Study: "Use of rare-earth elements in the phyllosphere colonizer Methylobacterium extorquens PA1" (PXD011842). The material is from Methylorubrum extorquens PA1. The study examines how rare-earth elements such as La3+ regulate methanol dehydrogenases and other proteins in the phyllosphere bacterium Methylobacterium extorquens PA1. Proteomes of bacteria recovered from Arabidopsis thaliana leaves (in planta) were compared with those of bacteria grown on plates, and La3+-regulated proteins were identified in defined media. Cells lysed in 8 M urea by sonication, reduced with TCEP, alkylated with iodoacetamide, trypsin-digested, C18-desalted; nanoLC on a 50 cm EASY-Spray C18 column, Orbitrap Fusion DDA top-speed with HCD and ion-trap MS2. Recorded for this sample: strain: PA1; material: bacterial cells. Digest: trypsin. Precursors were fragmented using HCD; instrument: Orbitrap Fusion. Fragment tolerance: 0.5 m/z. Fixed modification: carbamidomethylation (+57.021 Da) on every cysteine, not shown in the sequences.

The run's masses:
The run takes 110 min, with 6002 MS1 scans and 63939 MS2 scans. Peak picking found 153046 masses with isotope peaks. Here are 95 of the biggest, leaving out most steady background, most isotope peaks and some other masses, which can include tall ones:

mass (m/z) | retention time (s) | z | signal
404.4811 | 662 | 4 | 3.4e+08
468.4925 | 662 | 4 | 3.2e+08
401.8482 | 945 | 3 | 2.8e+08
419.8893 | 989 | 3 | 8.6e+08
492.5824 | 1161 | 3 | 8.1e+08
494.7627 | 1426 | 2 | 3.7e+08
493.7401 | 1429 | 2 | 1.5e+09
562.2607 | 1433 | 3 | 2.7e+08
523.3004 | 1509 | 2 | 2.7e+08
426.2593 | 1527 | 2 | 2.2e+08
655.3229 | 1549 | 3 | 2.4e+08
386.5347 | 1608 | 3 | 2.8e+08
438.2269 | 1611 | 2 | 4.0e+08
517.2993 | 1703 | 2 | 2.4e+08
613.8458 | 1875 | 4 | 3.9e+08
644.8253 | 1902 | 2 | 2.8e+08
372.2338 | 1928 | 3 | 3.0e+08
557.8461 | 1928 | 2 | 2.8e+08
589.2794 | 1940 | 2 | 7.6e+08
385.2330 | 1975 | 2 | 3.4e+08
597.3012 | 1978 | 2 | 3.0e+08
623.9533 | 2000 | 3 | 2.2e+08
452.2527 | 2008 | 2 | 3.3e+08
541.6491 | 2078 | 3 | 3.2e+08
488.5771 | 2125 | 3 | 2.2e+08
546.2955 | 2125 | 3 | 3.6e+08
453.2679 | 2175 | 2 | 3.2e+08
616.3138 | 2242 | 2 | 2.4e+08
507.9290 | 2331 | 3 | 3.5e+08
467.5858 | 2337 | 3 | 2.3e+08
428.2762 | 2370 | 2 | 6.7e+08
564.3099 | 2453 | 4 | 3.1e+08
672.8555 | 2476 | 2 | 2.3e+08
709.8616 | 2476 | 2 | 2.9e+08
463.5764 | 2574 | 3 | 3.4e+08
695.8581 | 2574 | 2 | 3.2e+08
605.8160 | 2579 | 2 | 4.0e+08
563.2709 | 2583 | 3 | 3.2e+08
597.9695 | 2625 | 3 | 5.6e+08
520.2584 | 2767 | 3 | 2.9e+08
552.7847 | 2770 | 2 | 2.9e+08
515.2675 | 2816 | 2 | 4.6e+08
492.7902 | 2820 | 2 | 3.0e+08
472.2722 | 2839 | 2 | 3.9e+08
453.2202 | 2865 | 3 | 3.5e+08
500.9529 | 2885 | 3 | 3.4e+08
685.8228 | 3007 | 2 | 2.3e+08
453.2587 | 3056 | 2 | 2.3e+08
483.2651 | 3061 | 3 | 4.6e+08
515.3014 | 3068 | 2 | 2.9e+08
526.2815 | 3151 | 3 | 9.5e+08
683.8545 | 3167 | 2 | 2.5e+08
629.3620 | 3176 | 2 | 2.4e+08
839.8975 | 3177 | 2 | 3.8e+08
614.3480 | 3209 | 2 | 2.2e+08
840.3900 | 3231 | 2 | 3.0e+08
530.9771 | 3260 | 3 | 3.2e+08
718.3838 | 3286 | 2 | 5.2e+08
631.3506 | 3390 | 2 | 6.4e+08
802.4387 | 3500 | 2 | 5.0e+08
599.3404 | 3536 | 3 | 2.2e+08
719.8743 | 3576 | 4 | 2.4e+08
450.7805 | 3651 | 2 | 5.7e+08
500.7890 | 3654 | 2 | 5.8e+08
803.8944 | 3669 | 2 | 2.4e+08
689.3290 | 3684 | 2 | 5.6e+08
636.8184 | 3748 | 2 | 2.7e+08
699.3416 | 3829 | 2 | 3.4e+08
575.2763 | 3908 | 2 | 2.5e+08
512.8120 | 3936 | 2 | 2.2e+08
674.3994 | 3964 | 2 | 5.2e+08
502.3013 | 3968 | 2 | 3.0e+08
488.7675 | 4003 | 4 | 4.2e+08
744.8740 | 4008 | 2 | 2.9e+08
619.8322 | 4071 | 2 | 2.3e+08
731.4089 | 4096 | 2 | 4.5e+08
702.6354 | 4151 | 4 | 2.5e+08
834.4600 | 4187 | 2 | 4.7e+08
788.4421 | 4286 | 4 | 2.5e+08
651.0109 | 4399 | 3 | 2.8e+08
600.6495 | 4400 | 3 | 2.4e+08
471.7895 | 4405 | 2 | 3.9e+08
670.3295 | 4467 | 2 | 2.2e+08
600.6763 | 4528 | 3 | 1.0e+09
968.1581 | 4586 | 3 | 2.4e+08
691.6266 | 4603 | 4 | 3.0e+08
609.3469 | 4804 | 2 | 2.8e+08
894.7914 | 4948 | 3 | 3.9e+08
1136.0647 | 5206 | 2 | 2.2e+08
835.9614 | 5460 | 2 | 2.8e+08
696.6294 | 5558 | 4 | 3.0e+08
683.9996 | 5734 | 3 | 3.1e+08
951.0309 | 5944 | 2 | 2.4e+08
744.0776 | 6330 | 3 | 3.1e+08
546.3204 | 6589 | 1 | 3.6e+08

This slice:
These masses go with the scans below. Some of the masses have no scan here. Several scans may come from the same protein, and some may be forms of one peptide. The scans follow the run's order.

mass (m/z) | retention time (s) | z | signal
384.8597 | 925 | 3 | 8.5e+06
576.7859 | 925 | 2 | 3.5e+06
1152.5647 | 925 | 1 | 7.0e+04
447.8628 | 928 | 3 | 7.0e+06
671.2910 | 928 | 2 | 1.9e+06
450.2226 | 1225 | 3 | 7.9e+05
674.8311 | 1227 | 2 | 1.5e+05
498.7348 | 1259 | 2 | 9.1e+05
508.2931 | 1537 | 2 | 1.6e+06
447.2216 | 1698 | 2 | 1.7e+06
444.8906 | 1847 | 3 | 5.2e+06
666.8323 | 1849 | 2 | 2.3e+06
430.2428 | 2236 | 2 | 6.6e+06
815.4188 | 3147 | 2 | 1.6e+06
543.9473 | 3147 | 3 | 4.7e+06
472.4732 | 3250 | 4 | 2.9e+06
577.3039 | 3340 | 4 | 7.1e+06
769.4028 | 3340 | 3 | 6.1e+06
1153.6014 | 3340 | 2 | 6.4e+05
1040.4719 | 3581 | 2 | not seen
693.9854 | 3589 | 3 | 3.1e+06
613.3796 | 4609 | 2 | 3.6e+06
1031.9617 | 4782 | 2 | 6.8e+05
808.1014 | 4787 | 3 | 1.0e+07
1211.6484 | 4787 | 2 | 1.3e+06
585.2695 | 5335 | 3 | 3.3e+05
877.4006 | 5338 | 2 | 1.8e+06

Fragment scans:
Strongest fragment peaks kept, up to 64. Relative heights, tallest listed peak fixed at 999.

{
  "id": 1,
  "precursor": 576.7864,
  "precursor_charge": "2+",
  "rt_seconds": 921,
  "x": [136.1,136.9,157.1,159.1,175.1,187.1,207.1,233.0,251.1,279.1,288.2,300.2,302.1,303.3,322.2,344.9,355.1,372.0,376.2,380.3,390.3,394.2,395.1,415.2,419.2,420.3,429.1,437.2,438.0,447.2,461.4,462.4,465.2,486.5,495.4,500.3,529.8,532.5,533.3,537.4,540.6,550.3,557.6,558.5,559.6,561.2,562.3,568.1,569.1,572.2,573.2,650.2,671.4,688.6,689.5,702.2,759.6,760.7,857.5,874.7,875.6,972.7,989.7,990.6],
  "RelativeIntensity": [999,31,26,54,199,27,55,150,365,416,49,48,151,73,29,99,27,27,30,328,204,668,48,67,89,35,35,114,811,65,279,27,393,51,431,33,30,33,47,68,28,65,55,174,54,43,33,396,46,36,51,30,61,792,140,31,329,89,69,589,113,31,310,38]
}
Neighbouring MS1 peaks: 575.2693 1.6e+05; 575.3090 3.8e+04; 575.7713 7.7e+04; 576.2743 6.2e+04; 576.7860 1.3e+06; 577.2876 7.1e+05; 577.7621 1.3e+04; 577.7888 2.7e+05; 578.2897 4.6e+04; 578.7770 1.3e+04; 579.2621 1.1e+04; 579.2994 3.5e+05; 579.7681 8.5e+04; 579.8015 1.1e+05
Peak identities: 175.1 y(1) +R | 390.3 y(3) +SK | 461.4 y(4) +A | 288.2 y(5)++ +N | 688.6 y(6) +I | 344.9 y(6)++ | 759.6 y(7) +A | 380.3 y(7)++ | 874.7 y(8) +D | 438.0 y(8)++ | 989.7 y(9) +D | 495.4 y(9)++ | 279.1 b(2) +YD | 394.2 b(3) +D | 465.2 b(4) +A | 157.1 y(1)-H2O | 558.5 y(5)-NH3 | 671.4 y(6)-NH3 | 857.5 y(8)-NH3 | 376.2 b(3)-H2O | 447.2 b(4)-H2O | 251.1 a(2) | 437.2 a(4) | 550.3 a(5) | 568.1 p-H2O++ | 395.1 b(3) 13C | 462.4 y(4) 13C | 559.6 y(5)-NH3 13C | 689.5 y(6) 13C | 760.7 y(7) 13C | 875.6 y(8) 13C | 990.6 y(9) 13C
Assignment: YDDAINASKR
Est. probability: 99%
From: Outer membrane protein assembly factor BamD (bamD, B7KSD1, Methylorubrum extorquens)

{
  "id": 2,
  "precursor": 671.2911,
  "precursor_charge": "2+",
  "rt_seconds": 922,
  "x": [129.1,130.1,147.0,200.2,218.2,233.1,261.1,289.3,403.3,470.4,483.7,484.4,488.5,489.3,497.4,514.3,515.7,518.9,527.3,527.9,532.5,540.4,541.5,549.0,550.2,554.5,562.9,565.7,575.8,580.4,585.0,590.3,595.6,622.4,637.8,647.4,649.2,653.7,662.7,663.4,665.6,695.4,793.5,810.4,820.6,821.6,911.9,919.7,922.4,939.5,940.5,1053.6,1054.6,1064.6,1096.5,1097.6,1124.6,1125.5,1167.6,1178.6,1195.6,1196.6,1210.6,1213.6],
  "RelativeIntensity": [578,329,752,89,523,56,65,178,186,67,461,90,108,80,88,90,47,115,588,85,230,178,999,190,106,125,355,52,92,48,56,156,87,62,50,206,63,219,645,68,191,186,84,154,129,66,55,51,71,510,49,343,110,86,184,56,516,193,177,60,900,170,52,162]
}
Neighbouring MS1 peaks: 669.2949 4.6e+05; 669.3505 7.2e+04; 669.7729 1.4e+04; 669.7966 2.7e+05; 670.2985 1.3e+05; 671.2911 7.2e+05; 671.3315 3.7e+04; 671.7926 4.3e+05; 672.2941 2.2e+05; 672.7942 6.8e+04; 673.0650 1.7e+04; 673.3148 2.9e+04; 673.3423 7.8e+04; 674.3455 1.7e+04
Peak identities: 218.2 y(2) +AK | 289.3 y(3) +A | 403.3 y(4) +N | 695.4 y(6) +YE | 483.7 y(8)++ +RD | 541.5 y(9)++ +D | 1210.6 y(10) +E | 261.1 b(2) +ME | 647.4 b(5) +DRD | 939.5 b(7) +YE | 470.4 b(7)++ | 1053.6 b(8) +N | 527.3 b(8)++ | 1124.6 b(9) +A | 562.9 b(9)++ | 1195.6 b(10) +A | 200.2 y(2)-H2O | 1064.6 y(9)-NH3 | 514.3 b(4)-H2O | 922.4 b(7)-NH3 | 1178.6 b(10)-NH3 | 233.1 a(2) | 1096.5 a(9) | 1167.6 a(10) | 532.5 y(5) or b(4) | 793.5 y(7)-NH3 or b(6)-NH3 | 810.4 y(7) or b(6) | 662.7 p-H2O++ | 940.5 b(7) 13C | 1054.6 b(8) 13C | 1125.5 b(9) 13C | 1196.6 b(10) 13C
Assignment: MEDRDYENAAK
Est. probability: 99%
From: Outer membrane protein assembly factor BamD (bamD, B7KSD1, Methylorubrum extorquens)

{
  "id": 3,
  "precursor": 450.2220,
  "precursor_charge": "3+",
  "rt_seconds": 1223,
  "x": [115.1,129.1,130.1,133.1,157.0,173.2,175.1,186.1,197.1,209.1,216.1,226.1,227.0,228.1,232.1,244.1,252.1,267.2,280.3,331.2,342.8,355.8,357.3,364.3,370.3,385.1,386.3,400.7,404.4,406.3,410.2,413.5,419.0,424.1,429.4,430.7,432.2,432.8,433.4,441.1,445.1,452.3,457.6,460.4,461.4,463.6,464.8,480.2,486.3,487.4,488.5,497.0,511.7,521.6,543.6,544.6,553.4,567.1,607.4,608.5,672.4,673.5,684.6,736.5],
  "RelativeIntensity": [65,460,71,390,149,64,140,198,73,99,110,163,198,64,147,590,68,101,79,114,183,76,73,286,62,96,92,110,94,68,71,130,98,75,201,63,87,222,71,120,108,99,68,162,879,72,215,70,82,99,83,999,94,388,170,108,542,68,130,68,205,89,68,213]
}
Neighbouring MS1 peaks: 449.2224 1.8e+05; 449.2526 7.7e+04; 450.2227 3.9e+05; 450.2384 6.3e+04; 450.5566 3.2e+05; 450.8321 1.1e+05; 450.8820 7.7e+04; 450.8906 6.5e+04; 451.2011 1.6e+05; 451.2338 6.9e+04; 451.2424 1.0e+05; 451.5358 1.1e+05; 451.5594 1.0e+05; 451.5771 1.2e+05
Peak identities: 175.1 y(1) +R | 232.1 y(2) +G | 331.2 y(3) +V | 460.4 y(4) +E | 607.4 y(5) +M(+15.99) | 736.5 y(6) +E | 432.8 y(7)++ +K | 461.4 y(8)++ +G | 497.0 y(9)++ +A | 553.4 y(10)++ +L | 244.1 b(2) +DQ | 357.3 b(3) +L | 226.1 b(2)-H2O | 227.0 b(2)-NH3 | 410.2 b(4)-H2O | 216.1 a(2) | 608.5 y(5) 13C
Assignment: DQLAGKEM(+15.99)EVGR
Est. probability: 99%
From: Outer membrane protein assembly factor BamD (bamD, B7KSD1, Methylorubrum extorquens)

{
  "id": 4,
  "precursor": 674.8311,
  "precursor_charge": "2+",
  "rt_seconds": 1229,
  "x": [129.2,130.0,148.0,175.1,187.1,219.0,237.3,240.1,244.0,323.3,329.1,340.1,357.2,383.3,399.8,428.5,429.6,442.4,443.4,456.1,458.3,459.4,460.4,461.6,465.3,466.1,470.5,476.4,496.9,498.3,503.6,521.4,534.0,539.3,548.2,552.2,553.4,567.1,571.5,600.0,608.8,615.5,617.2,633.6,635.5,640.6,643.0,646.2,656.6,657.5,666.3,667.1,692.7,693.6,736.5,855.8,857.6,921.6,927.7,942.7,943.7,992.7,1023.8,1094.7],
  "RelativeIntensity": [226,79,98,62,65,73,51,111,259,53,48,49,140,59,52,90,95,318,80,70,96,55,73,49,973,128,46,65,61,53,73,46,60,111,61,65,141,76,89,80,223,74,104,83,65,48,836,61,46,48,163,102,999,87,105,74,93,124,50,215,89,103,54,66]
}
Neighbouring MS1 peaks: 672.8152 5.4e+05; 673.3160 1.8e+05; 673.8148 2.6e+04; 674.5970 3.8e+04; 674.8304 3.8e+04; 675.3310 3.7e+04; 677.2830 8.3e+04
The same neutral mass as scan 3, at another charge and at about the same time. The peaks in common include scan 3's b(2), b(3), y(1), y(4), y(6), y(9)++ and y(10)++.
Peak identities: 175.1 y(1) +R | 460.4 y(4) +EVG | 736.5 y(6) +EM(+15.99) | 921.6 y(8) +GK | 992.7 y(9) +A | 496.9 y(9)++ | 553.4 y(10)++ +L | 244.0 b(2) +DQ | 357.2 b(3) +L | 428.5 b(4) +A | 442.4 y(4)-H2O | 666.3 p-H2O++ | 443.4 y(4)-H2O 13C
Assignment: DQLAGKEM(+15.99)EVGR
Est. probability: 99%
From: Outer membrane protein assembly factor BamD (bamD, B7KSD1, Methylorubrum extorquens)

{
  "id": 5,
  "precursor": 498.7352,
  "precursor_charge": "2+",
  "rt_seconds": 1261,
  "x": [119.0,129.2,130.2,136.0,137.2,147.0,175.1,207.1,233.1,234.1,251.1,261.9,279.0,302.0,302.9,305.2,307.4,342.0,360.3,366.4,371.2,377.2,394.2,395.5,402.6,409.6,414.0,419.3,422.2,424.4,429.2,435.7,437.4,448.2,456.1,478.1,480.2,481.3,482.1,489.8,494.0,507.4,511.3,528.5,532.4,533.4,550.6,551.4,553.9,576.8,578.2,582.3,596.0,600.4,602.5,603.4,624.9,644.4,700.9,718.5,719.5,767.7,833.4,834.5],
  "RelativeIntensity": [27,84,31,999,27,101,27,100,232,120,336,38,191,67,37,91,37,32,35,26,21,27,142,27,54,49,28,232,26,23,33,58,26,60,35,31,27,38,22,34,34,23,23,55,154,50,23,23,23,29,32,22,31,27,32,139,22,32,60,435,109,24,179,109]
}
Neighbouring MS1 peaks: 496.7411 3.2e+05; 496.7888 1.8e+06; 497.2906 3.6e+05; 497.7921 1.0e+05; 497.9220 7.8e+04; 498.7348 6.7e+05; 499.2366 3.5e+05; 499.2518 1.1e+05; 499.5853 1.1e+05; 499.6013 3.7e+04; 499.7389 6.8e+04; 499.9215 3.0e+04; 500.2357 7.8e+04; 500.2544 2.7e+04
Against scan 1, the neutral mass is about 156.10 Da lighter. Shared peaks include scan 1's b(2) and b(3). Shifted by that mass: that scan's y(4) to 305.2 (y(3) here), y(6) to 532.4 (y(5) here), y(7) to 603.4 (y(6) here), y(8) to 718.5 (y(7) here), y(9) to 833.4 (y(8) here).
Peak identities: 147.0 y(1) +K | 305.2 y(3) +AS | 419.3 y(4) +N | 532.4 y(5) +I | 603.4 y(6) +A | 718.5 y(7) +D | 833.4 y(8) +D | 279.0 b(2) +YD | 394.2 b(3) +D | 578.2 b(5) +AI | 129.2 y(1)-H2O | 251.1 a(2) | 533.4 y(5) 13C | 719.5 y(7) 13C | 834.5 y(8) 13C
Assignment: YDDAINASK
Est. probability: 99%
From: Outer membrane protein assembly factor BamD (bamD, B7KSD1, Methylorubrum extorquens)

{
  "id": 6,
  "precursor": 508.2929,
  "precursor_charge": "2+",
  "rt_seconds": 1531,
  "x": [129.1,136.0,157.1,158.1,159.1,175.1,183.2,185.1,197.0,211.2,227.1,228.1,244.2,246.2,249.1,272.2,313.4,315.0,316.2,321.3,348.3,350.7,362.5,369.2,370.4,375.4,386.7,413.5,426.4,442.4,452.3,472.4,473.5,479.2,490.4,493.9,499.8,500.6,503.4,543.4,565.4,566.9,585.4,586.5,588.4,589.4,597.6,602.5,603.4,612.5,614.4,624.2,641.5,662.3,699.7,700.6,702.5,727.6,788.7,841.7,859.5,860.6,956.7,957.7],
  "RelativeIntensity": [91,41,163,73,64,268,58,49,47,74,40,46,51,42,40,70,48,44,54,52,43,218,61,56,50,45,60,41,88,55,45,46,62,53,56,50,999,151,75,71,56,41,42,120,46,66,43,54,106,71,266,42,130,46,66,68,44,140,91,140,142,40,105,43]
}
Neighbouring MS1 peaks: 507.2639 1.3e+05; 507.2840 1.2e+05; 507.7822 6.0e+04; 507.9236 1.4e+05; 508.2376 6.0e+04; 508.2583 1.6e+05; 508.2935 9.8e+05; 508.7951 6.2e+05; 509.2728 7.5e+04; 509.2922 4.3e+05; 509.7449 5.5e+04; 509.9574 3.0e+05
Peak identities: 175.1 y(1) +R | 473.5 y(4) +AIN | 641.5 y(6) +PA | 788.7 y(7) +F | 859.5 y(8) +A | 375.4 b(3) +RAF | 472.4 b(4) +P | 543.4 b(5) +A | 614.4 b(6) +A | 727.6 b(7) +I | 841.7 b(8) +N | 157.1 y(1)-H2O | 211.2 b(2)-NH3 | 129.1 a(1) | 586.5 a(6) | 499.8 p-H2O++ | 860.6 y(8) 13C
Assignment: RAFPAAINR
Est. probability: 99%
From: Outer membrane protein assembly factor BamD (bamD, B7KSD1, Methylorubrum extorquens)

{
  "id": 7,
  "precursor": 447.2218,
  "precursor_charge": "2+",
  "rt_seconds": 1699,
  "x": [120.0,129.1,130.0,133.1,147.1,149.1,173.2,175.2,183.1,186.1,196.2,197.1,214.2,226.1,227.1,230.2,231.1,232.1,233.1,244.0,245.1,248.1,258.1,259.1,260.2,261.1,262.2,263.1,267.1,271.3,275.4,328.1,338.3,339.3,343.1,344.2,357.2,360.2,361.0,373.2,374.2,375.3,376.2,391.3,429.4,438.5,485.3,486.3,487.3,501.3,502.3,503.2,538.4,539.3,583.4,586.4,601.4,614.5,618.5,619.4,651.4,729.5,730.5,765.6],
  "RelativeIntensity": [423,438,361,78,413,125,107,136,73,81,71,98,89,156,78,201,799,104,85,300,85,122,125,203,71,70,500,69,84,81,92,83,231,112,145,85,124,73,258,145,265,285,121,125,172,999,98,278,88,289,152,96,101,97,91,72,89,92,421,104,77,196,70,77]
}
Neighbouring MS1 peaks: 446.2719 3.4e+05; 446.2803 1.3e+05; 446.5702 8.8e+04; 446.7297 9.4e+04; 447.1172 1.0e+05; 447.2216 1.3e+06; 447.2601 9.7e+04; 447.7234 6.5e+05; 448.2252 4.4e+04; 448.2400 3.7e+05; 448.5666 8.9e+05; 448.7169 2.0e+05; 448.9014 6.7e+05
Peak identities: 147.1 y(1) +K | 262.2 y(2) +D | 375.3 y(3) +L | 618.5 y(5) +DQ | 765.6 y(6) +F | 391.3 b(3) +QFD | 129.1 y(1)-H2O | 485.3 y(4)-H2O | 486.3 y(4)-NH3 | 258.1 b(2)-H2O | 259.1 b(2)-NH3 | 373.2 b(3)-H2O | 374.2 b(3)-NH3 | 501.3 b(4)-H2O | 248.1 a(2) | 438.5 p-H2O++ | 120.0 immonium F | 487.3 y(4)-NH3 13C | 619.4 y(5) 13C
Assignment: QFDQLDK
Est. probability: 99%
From: Outer membrane protein assembly factor BamD (bamD, B7KSD1, Methylorubrum extorquens)

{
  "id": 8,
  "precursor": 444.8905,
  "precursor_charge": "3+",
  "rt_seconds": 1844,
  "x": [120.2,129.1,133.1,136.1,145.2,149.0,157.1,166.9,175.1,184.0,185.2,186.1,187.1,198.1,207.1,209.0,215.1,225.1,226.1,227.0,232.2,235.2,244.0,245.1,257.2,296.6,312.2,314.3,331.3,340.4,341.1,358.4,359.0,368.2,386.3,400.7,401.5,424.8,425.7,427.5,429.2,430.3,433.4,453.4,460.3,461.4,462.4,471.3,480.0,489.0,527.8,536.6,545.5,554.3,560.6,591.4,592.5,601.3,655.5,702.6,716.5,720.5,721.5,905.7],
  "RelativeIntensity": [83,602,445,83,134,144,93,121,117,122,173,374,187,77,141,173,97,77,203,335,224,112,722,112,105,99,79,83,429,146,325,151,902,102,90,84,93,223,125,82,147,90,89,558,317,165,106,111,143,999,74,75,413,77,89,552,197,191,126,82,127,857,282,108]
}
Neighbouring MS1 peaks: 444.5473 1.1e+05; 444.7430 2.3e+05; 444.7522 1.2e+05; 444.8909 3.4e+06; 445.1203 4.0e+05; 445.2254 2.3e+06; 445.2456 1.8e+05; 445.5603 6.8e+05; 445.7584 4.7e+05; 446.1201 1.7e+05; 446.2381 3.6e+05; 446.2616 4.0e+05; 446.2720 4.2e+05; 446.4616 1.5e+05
Against scan 3, the neutral mass is about 15.99 Da lighter. Shared peaks include that scan's b(2), y(1), y(2), y(3) and y(4). Moved by the same mass, divided by the ion's charge: scan 3's y(5) to 591.4, y(6) to 720.5, y(7)++ to 424.8, y(8)++ to 453.4, y(9)++ to 489.0.
Peak identities: 175.1 y(1) +R | 232.2 y(2) +G | 331.3 y(3) +V | 460.3 y(4) +E | 591.4 y(5) +M | 720.5 y(6) +E | 424.8 y(7)++ +K | 453.4 y(8)++ +G | 489.0 y(9)++ +A | 545.5 y(10)++ +L | 244.0 b(2) +DQ | 215.1 y(2)-NH3 | 536.6 y(10)-H2O++ | 226.1 b(2)-H2O | 592.5 y(5) 13C | 721.5 y(6) 13C
Assignment: DQLAGKEMEVGR
Est. probability: 99%
From: Outer membrane protein assembly factor BamD (bamD, B7KSD1, Methylorubrum extorquens)

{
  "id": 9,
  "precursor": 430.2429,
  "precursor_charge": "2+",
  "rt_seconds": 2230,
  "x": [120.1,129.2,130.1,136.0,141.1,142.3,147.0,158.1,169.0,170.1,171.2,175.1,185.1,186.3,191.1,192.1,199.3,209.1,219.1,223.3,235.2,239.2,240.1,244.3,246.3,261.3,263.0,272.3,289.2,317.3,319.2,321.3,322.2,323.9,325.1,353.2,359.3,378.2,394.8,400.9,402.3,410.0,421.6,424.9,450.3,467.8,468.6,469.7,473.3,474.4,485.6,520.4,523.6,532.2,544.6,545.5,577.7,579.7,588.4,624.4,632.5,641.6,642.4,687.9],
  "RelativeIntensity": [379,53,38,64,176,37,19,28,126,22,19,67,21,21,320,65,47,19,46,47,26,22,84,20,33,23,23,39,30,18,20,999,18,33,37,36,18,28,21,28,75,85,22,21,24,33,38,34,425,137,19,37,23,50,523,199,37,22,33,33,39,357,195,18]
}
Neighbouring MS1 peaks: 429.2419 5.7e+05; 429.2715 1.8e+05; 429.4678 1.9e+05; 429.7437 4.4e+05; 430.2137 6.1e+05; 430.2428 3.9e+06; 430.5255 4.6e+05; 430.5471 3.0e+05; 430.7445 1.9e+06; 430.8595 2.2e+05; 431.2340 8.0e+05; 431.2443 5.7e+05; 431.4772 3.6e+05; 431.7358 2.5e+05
Compared with scan 6, this peptide measures about 156.10 Da lighter. The peaks in common include that scan's y(1), y(4) and y(6). Moved by the same mass: that scan's b(3) to 219.1 (b(2) here).
Peak identities: 175.1 y(1) +R | 289.2 y(2) +N | 402.3 y(3) +I | 473.3 y(4) +A | 544.6 y(5) +A | 641.6 y(6) +P | 321.3 y(6)++ | 219.1 b(2) +AF | 624.4 y(6)-NH3 | 191.1 a(2) | 120.1 immonium F | 474.4 y(4) 13C | 545.5 y(5) 13C | 642.4 y(6) 13C
Assignment: AFPAAINR
Est. probability: 99%
From: Outer membrane protein assembly factor BamD (bamD, B7KSD1, Methylorubrum extorquens)

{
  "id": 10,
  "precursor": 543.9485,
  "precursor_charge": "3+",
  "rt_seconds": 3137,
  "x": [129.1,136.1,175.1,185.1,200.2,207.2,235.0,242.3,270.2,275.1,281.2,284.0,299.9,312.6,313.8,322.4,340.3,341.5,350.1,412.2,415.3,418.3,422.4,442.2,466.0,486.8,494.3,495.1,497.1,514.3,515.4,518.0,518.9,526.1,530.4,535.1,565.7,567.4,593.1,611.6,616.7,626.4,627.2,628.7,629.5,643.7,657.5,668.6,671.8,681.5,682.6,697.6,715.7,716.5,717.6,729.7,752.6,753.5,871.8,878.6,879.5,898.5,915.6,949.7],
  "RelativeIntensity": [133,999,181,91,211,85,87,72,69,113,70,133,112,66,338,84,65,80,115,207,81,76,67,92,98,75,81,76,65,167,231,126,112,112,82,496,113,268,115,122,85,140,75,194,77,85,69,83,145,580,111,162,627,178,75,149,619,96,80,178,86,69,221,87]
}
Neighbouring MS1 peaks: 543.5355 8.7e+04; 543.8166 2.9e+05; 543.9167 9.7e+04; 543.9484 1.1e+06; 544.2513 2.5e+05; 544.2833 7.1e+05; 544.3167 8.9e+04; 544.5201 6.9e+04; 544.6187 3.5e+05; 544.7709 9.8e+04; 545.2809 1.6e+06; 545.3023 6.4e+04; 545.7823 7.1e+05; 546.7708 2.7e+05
Peak identities: 567.4 y(5) | 681.5 y(6) +N | 341.5 y(6)++ | 752.6 y(7) +A | 915.6 y(8) +Y | 715.7 b(7) | 878.6 b(8) +Y | 949.7 b(9) +A | 898.5 y(8)-NH3 | 657.5 y(12)-H2O++ | 281.2 b(3)-H2O | 697.6 b(7)-H2O | 515.4 a(5) | 136.1 immonium Y | 682.6 y(6) 13C | 716.5 b(7) 13C | 753.5 y(7) 13C | 879.5 b(8) 13C
Assignment: KGLLMTAYANYEGAK
Est. probability: 99%
From: Outer membrane protein assembly factor BamD (bamD, B7KSD1, Methylorubrum extorquens)

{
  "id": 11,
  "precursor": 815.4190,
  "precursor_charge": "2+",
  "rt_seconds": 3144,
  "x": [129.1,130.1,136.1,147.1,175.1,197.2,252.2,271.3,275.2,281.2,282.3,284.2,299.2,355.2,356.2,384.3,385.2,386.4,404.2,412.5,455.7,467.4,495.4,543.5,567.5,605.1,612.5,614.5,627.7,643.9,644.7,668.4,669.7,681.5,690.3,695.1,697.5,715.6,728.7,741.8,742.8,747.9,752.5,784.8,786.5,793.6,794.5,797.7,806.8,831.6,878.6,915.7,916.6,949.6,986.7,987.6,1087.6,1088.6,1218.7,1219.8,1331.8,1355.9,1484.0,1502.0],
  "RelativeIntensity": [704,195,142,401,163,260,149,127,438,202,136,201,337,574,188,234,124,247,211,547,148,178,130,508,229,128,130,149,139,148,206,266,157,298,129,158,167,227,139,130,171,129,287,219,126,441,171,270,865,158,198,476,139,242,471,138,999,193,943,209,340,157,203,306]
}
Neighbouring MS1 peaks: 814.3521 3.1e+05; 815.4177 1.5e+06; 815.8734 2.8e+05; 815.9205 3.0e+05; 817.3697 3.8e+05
The same neutral mass as scan 10, at another charge and at about the same time. Shared peaks include scan 10's b(7), b(8), b(9), y(5), y(6), y(7) and y(8).
Peak identities: 147.1 y(1) +K | 275.2 y(3) +GA | 567.5 y(5) +YE | 681.5 y(6) +N | 752.5 y(7) +A | 915.7 y(8) +Y | 986.7 y(9) +A | 1087.6 y(10) +T | 1218.7 y(11) +M | 1331.8 y(12) +L | 1502.0 y(14) +GL | 299.2 b(3) +KGL | 412.5 b(4) +L | 543.5 b(5) +M | 644.7 b(6) +T | 715.6 b(7) +A | 878.6 b(8) +Y | 949.6 b(9) +A | 1355.9 b(12) +NYE | 386.4 y(4)-H2O | 697.5 b(7)-H2O | 271.3 a(3) | 806.8 p-H2O++ | 136.1 immonium Y | 916.6 y(8) 13C | 987.6 y(9) 13C | 1088.6 y(10) 13C | 1219.8 y(11) 13C
Assignment: KGLLMTAYANYEGAK
Est. probability: 99%
From: Outer membrane protein assembly factor BamD (bamD, B7KSD1, Methylorubrum extorquens)

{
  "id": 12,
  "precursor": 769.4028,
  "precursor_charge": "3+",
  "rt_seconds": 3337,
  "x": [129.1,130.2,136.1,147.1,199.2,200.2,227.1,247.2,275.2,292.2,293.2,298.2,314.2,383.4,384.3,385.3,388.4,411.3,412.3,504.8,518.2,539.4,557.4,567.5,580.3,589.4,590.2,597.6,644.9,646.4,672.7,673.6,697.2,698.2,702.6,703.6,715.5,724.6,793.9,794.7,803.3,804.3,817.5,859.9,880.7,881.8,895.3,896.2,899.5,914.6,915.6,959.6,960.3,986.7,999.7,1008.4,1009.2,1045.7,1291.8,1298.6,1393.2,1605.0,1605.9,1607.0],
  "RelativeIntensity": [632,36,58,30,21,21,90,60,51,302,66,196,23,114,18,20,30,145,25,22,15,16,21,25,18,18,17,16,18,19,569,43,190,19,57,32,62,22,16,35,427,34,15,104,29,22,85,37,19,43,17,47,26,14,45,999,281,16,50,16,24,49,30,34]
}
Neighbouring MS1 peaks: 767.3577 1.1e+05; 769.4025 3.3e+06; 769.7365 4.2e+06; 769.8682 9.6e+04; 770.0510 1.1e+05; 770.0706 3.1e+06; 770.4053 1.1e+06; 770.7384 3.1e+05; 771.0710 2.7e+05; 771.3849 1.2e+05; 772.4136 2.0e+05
Peak identities: 147.1 y(1) +K | 388.4 y(4) +GLA | 880.7 y(8) | 504.8 y(9)++ +K | 1291.8 y(12) +PAD | 1605.0 y(15) +PDT | 803.3 y(15)++ | 859.9 y(16)++ +I | 895.3 y(17)++ +A | 959.6 y(18)++ +E | 1008.4 y(19)++ +P | 672.7 y(19)+++ | 292.2 b(2) +YK | 589.4 b(5) +PEA | 702.6 b(6) +I | 914.6 b(8) +PD | 129.1 y(1)-H2O | 200.2 y(2)-H2O | 314.2 y(3)-NH3 | 275.2 b(2)-NH3 | 697.2 y(13)++ or b(19)+++ | 703.6 b(6) 13C | 915.6 b(8) 13C | 1605.9 y(15) 13C
Assignment: YKPEAIPDTPADKLYSEGLAK
Est. probability: 99%
From: Outer membrane protein assembly factor BamD (bamD, B7KSD1, Methylorubrum extorquens)

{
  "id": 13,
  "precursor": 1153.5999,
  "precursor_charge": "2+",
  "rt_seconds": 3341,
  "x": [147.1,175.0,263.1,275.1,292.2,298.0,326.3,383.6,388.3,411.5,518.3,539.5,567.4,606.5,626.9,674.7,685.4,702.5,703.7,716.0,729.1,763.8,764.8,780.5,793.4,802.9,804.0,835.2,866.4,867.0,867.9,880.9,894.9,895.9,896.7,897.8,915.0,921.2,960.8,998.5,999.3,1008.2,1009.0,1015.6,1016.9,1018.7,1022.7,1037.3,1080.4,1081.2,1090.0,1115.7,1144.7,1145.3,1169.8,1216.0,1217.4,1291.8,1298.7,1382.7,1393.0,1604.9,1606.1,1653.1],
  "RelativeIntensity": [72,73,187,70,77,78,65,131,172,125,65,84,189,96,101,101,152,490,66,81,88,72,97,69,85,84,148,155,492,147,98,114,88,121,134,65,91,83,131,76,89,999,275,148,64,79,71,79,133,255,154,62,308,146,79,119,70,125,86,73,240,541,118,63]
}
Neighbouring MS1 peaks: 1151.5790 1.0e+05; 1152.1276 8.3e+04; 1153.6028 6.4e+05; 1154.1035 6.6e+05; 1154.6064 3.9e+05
Same neutral mass as scan 12, at another charge and at about the same time. The peaks in common include scan 12's b(2), b(6), y(1), y(4), y(12), y(15), y(15)++ and y(19)++.
Peak identities: 147.1 y(1) +K | 388.3 y(4) +GLA | 1291.8 y(12) | 1393.0 y(13) +T | 1604.9 y(15) +PD | 802.9 y(15)++ | 1008.2 y(19)++ | 292.2 b(2) +YK | 518.3 b(4) +PE | 702.5 b(6) +AI | 1015.6 b(9) +PDT | 1298.7 b(12) +PAD | 999.3 y(19)-H2O++ | 275.1 b(2)-NH3 | 685.4 b(6)-NH3 | 896.7 b(8)-H2O | 998.5 b(9)-NH3 | 1144.7 p-H2O++ | 703.7 b(6) 13C | 897.8 b(8)-H2O 13C | 1606.1 y(15) 13C
Assignment: YKPEAIPDTPADKLYSEGLAK
Est. probability: 99%
From: Outer membrane protein assembly factor BamD (bamD, B7KSD1, Methylorubrum extorquens)

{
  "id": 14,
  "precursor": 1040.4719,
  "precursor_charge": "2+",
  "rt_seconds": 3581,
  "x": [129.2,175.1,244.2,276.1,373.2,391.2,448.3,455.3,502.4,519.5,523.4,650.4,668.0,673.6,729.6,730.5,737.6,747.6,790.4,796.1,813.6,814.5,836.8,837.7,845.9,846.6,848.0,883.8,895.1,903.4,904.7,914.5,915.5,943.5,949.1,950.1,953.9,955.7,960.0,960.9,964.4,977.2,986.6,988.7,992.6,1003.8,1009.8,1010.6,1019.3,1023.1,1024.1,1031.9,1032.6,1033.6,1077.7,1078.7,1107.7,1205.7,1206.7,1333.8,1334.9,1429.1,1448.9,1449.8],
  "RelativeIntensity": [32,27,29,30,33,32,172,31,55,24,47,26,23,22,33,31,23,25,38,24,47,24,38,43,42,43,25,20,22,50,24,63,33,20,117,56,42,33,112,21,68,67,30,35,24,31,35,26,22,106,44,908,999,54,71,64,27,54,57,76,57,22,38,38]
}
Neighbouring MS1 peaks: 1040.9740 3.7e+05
Peak identities: 448.3 y(3) +WSR | 650.4 y(5) +SD | 813.6 y(6) +Y | 914.5 y(7) +T | 1077.7 y(8) +Y | 1205.7 y(9) +Q | 1333.8 y(10) +K | 1448.9 y(11) +D | 519.5 b(4) | 747.6 b(6) +LD | 1003.8 b(8) +KQ | 244.2 y(2)-H2O | 502.4 b(4)-NH3 | 729.6 b(6)-H2O | 986.6 b(8)-NH3 | 1031.9 p-H2O++ | 814.5 y(6) 13C | 915.5 y(7) 13C | 1334.9 y(10) 13C | 1449.8 y(11) 13C
Assignment: QFDQLDKQYTYSDWSR
Est. probability: 99%
From: Outer membrane protein assembly factor BamD (bamD, B7KSD1, Methylorubrum extorquens)

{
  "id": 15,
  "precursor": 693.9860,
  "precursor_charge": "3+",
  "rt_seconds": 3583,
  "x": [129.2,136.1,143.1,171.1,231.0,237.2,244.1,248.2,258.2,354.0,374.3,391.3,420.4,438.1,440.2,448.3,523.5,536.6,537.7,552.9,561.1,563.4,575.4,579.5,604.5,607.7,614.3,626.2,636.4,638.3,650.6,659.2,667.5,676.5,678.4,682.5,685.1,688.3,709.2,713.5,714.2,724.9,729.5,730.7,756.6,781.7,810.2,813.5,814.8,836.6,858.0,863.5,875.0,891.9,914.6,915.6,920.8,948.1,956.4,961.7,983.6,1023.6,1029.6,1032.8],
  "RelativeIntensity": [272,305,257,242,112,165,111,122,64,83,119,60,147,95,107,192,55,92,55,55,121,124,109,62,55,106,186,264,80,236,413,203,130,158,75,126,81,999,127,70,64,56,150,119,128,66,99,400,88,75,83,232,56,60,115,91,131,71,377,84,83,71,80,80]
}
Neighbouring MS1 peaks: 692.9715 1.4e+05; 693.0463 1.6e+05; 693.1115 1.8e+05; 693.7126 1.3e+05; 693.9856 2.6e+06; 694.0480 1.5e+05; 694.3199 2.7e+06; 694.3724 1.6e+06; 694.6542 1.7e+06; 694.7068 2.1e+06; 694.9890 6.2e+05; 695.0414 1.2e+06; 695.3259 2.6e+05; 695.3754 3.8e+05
The same neutral mass as scan 14, at another charge and at about the same time. Recurring here: that scan's y(3), y(5), y(6) and y(7).
Peak identities: 448.3 y(3) +WSR | 563.4 y(4) +D | 650.6 y(5) +S | 813.5 y(6) +Y | 914.6 y(7) +T | 667.5 y(10)++ +KQY | 724.9 y(11)++ +D | 781.7 y(12)++ +L | 391.3 b(3) +QFD | 836.6 y(13)-H2O++ | 258.2 b(2)-H2O | 729.5 b(6)-H2O | 248.2 a(2) | 604.5 a(5) | 374.3 b(3)-NH3 or b(6)++ | 688.3 p-H2O+++ | 136.1 immonium Y
Assignment: QFDQLDKQYTYSDWSR
Est. probability: 99%
From: Outer membrane protein assembly factor BamD (bamD, B7KSD1, Methylorubrum extorquens)

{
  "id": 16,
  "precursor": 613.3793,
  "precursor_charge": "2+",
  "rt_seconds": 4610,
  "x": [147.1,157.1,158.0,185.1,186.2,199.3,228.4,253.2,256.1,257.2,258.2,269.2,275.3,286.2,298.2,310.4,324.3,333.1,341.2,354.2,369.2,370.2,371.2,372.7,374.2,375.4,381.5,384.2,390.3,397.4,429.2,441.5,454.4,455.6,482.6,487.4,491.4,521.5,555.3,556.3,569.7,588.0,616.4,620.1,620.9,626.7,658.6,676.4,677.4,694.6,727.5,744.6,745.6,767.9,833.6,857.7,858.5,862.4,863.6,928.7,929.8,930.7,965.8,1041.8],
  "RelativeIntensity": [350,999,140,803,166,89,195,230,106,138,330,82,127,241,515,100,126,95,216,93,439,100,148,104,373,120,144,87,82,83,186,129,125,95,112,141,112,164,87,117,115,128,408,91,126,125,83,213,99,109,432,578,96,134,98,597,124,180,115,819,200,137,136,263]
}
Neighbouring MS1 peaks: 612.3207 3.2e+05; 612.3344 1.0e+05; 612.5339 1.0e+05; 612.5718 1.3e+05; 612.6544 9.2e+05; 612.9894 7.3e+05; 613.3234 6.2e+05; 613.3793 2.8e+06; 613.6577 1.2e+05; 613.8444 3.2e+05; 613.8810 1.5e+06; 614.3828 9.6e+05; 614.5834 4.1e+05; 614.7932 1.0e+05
Peak identities: 147.1 y(1) +K | 275.3 y(2) +Q | 374.2 y(3) +V | 487.4 y(4) +L | 616.4 y(5) +E | 744.6 y(6) +Q | 372.7 y(6)++ | 857.7 y(7) +L | 429.2 y(7)++ | 928.7 y(8) +A | 1041.8 y(9) +I | 521.5 y(9)++ | 185.1 b(2) +AL | 298.2 b(3) +I | 369.2 b(4) +A | 257.2 y(2)-H2O | 157.1 a(2) | 341.2 a(4) | 370.2 b(4) 13C | 375.4 y(3) 13C | 745.6 y(6) 13C | 929.8 y(8) 13C
Assignment: ALIALQELVQK
Est. probability: 99%
From: Outer membrane protein assembly factor BamD (bamD, B7KSD1, Methylorubrum extorquens)

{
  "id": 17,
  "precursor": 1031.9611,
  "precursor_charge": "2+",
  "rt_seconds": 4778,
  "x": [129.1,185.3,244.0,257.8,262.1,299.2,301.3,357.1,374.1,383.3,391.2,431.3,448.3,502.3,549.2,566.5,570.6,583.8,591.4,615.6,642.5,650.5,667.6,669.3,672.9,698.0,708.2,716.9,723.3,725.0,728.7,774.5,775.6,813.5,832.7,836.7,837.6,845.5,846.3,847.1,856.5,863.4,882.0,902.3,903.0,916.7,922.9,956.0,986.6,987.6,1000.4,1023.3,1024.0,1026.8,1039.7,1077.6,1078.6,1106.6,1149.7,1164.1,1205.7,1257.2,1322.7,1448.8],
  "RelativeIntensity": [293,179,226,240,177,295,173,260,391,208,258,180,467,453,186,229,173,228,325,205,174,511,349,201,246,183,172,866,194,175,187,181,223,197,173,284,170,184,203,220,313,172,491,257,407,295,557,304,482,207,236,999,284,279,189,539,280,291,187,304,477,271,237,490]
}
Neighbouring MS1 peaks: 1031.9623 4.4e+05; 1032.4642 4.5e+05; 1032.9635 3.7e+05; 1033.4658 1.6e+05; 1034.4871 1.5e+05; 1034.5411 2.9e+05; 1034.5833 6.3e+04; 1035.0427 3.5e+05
Against scan 14, the neutral mass is about 17.02 Da lighter. The peaks in common include scan 14's y(3), y(5), y(6), y(8), y(9) and y(11). Moved by the same mass: scan 14's b(4) to 502.3, b(8) to 986.6.
Peak identities: 262.1 y(2) +SR | 448.3 y(3) +W | 650.5 y(5) +SD | 813.5 y(6) +Y | 1077.6 y(8) +YT | 1205.7 y(9) +Q | 667.6 y(10)++ +K | 1448.8 y(11) +D | 725.0 y(11)++ | 845.5 y(13)++ +QL | 903.0 y(14)++ +D | 374.1 b(3) +(-17.03)-QFD | 502.3 b(4) +Q | 615.6 b(5) +L | 986.6 b(8) +DKQ | 1149.7 b(9) +Y | 431.3 y(3)-NH3 | 357.1 b(3)-NH3 | 1023.3 p-H2O++ | 987.6 b(8) 13C | 1078.6 y(8) 13C
Assignment: (-17.03)-QFDQLDKQYTYSDWSR
Est. probability: 99%
From: Outer membrane protein assembly factor BamD (bamD, B7KSD1, Methylorubrum extorquens)

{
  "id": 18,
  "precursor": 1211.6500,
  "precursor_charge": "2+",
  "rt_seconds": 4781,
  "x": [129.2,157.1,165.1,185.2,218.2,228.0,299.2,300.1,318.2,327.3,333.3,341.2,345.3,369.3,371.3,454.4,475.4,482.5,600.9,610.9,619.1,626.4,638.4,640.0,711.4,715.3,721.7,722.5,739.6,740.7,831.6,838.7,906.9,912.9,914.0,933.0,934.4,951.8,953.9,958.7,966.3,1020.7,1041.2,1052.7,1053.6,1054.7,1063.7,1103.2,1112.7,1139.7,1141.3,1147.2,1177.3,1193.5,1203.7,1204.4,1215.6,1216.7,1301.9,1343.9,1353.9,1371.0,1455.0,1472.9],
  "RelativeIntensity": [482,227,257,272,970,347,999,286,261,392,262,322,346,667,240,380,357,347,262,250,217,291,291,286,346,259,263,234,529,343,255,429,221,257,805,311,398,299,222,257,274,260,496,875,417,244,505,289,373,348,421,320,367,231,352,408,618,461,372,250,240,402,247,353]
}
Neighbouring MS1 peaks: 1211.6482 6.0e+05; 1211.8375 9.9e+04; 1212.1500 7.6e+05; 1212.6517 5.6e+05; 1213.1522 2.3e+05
Relative to scan 16, this peptide measures about 1196.54 Da heavier. The peaks in common include that scan's b(2) and b(4). Moved by the same mass: scan 16's y(1) to 1343.9 (y(12) here).
Peak identities: 218.2 y(2) +AK | 333.3 y(3) +D | 475.4 y(5) +AA | 638.4 y(6) +Y | 1052.7 y(10) | 1215.6 y(11) +Y | 1343.9 y(12) +K | 185.2 b(2) +AL | 369.3 b(4) +IA | 482.5 b(5) +L | 739.6 b(7) +QE | 951.8 b(9) +LV | 1371.0 b(12) +QKY | 1103.2 b(20)++ | 129.2 y(1)-H2O | 1353.9 b(12)-NH3 | 157.1 a(2) | 454.4 a(5) | 1053.6 y(10) 13C | 1216.7 y(11) 13C
Assignment: ALIALQELVQKYPTSEYAADAK
Est. probability: 99%
From: Outer membrane protein assembly factor BamD (bamD, B7KSD1, Methylorubrum extorquens)

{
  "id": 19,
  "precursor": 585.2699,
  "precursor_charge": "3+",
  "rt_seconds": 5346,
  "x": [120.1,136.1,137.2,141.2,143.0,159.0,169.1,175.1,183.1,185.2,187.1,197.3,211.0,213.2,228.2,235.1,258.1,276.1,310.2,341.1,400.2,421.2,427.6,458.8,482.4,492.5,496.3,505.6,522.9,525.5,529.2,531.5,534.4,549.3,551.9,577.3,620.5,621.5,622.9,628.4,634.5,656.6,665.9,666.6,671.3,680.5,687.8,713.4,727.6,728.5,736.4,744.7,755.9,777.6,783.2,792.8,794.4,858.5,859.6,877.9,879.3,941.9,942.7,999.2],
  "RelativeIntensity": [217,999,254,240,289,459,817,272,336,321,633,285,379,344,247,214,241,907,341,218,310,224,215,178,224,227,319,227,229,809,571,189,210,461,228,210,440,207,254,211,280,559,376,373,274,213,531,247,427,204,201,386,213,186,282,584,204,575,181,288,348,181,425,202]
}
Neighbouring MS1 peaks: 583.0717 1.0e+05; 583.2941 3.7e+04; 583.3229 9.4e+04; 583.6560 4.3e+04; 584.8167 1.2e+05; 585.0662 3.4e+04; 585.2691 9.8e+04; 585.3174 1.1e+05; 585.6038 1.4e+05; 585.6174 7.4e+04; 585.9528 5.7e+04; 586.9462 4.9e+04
Peak identities: 310.2 y(2) +YK | 525.5 y(4) +SQ | 656.6 y(5) +M | 727.6 y(6) +A | 858.5 y(7) +M | 258.1 b(3) +DAA | 492.5 b(5) +YA | 620.5 b(6) +Q | 505.6 b(9)-H2O++ | 136.1 immonium Y | 621.5 b(6) 13C | 728.5 y(6) 13C | 859.6 y(7) 13C
Assignment: DAAYAQYLMAMSQYK
Est. probability: 99%
From: Outer membrane protein assembly factor BamD (bamD, B7KSD1, Methylorubrum extorquens)

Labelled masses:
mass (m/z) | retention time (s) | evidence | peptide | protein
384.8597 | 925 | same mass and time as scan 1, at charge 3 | YDDAINASKR | bamD
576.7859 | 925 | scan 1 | YDDAINASKR | bamD
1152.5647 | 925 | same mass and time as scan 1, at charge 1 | YDDAINASKR | bamD
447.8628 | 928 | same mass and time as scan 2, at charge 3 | MEDRDYENAAK | bamD
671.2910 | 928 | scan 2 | MEDRDYENAAK | bamD
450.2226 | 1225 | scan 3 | DQLAGKEM(+15.99)EVGR | bamD
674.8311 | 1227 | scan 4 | DQLAGKEM(+15.99)EVGR | bamD
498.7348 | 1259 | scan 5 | YDDAINASK | bamD
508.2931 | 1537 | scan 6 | RAFPAAINR | bamD
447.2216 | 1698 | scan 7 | QFDQLDK | bamD
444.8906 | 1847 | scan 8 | DQLAGKEMEVGR | bamD
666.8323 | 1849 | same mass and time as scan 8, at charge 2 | DQLAGKEMEVGR | bamD
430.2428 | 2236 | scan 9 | AFPAAINR | bamD
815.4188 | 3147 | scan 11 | KGLLMTAYANYEGAK | bamD
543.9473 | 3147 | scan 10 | KGLLMTAYANYEGAK | bamD
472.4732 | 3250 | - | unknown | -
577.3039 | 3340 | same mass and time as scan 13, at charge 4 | YKPEAIPDTPADKLYSEGLAK | bamD
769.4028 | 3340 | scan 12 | YKPEAIPDTPADKLYSEGLAK | bamD
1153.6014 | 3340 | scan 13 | YKPEAIPDTPADKLYSEGLAK | bamD
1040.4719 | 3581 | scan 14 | QFDQLDKQYTYSDWSR | bamD
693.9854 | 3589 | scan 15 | QFDQLDKQYTYSDWSR | bamD
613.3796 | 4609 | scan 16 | ALIALQELVQK | bamD
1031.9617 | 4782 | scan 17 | (-17.03)-QFDQLDKQYTYSDWSR | bamD
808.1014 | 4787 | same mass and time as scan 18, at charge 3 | ALIALQELVQKYPTSEYAADAK | bamD
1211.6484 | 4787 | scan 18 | ALIALQELVQKYPTSEYAADAK | bamD
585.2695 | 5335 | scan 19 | DAAYAQYLMAMSQYK | bamD
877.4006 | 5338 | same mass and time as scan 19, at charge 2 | DAAYAQYLMAMSQYK | bamD

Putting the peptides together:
- Scans 1, 2, 3, 4, 5, 6, 7, 8, 9, 10, 11, 12, 13, 14, 15, 16, 17, 18 and 19: 13 peptides of Outer membrane protein assembly factor BamD (bamD, B7KSD1, Methylorubrum extorquens). These scans cover residues 38-110, 120-134, 149-170, 178-189 and 195-203 of its 291 residues.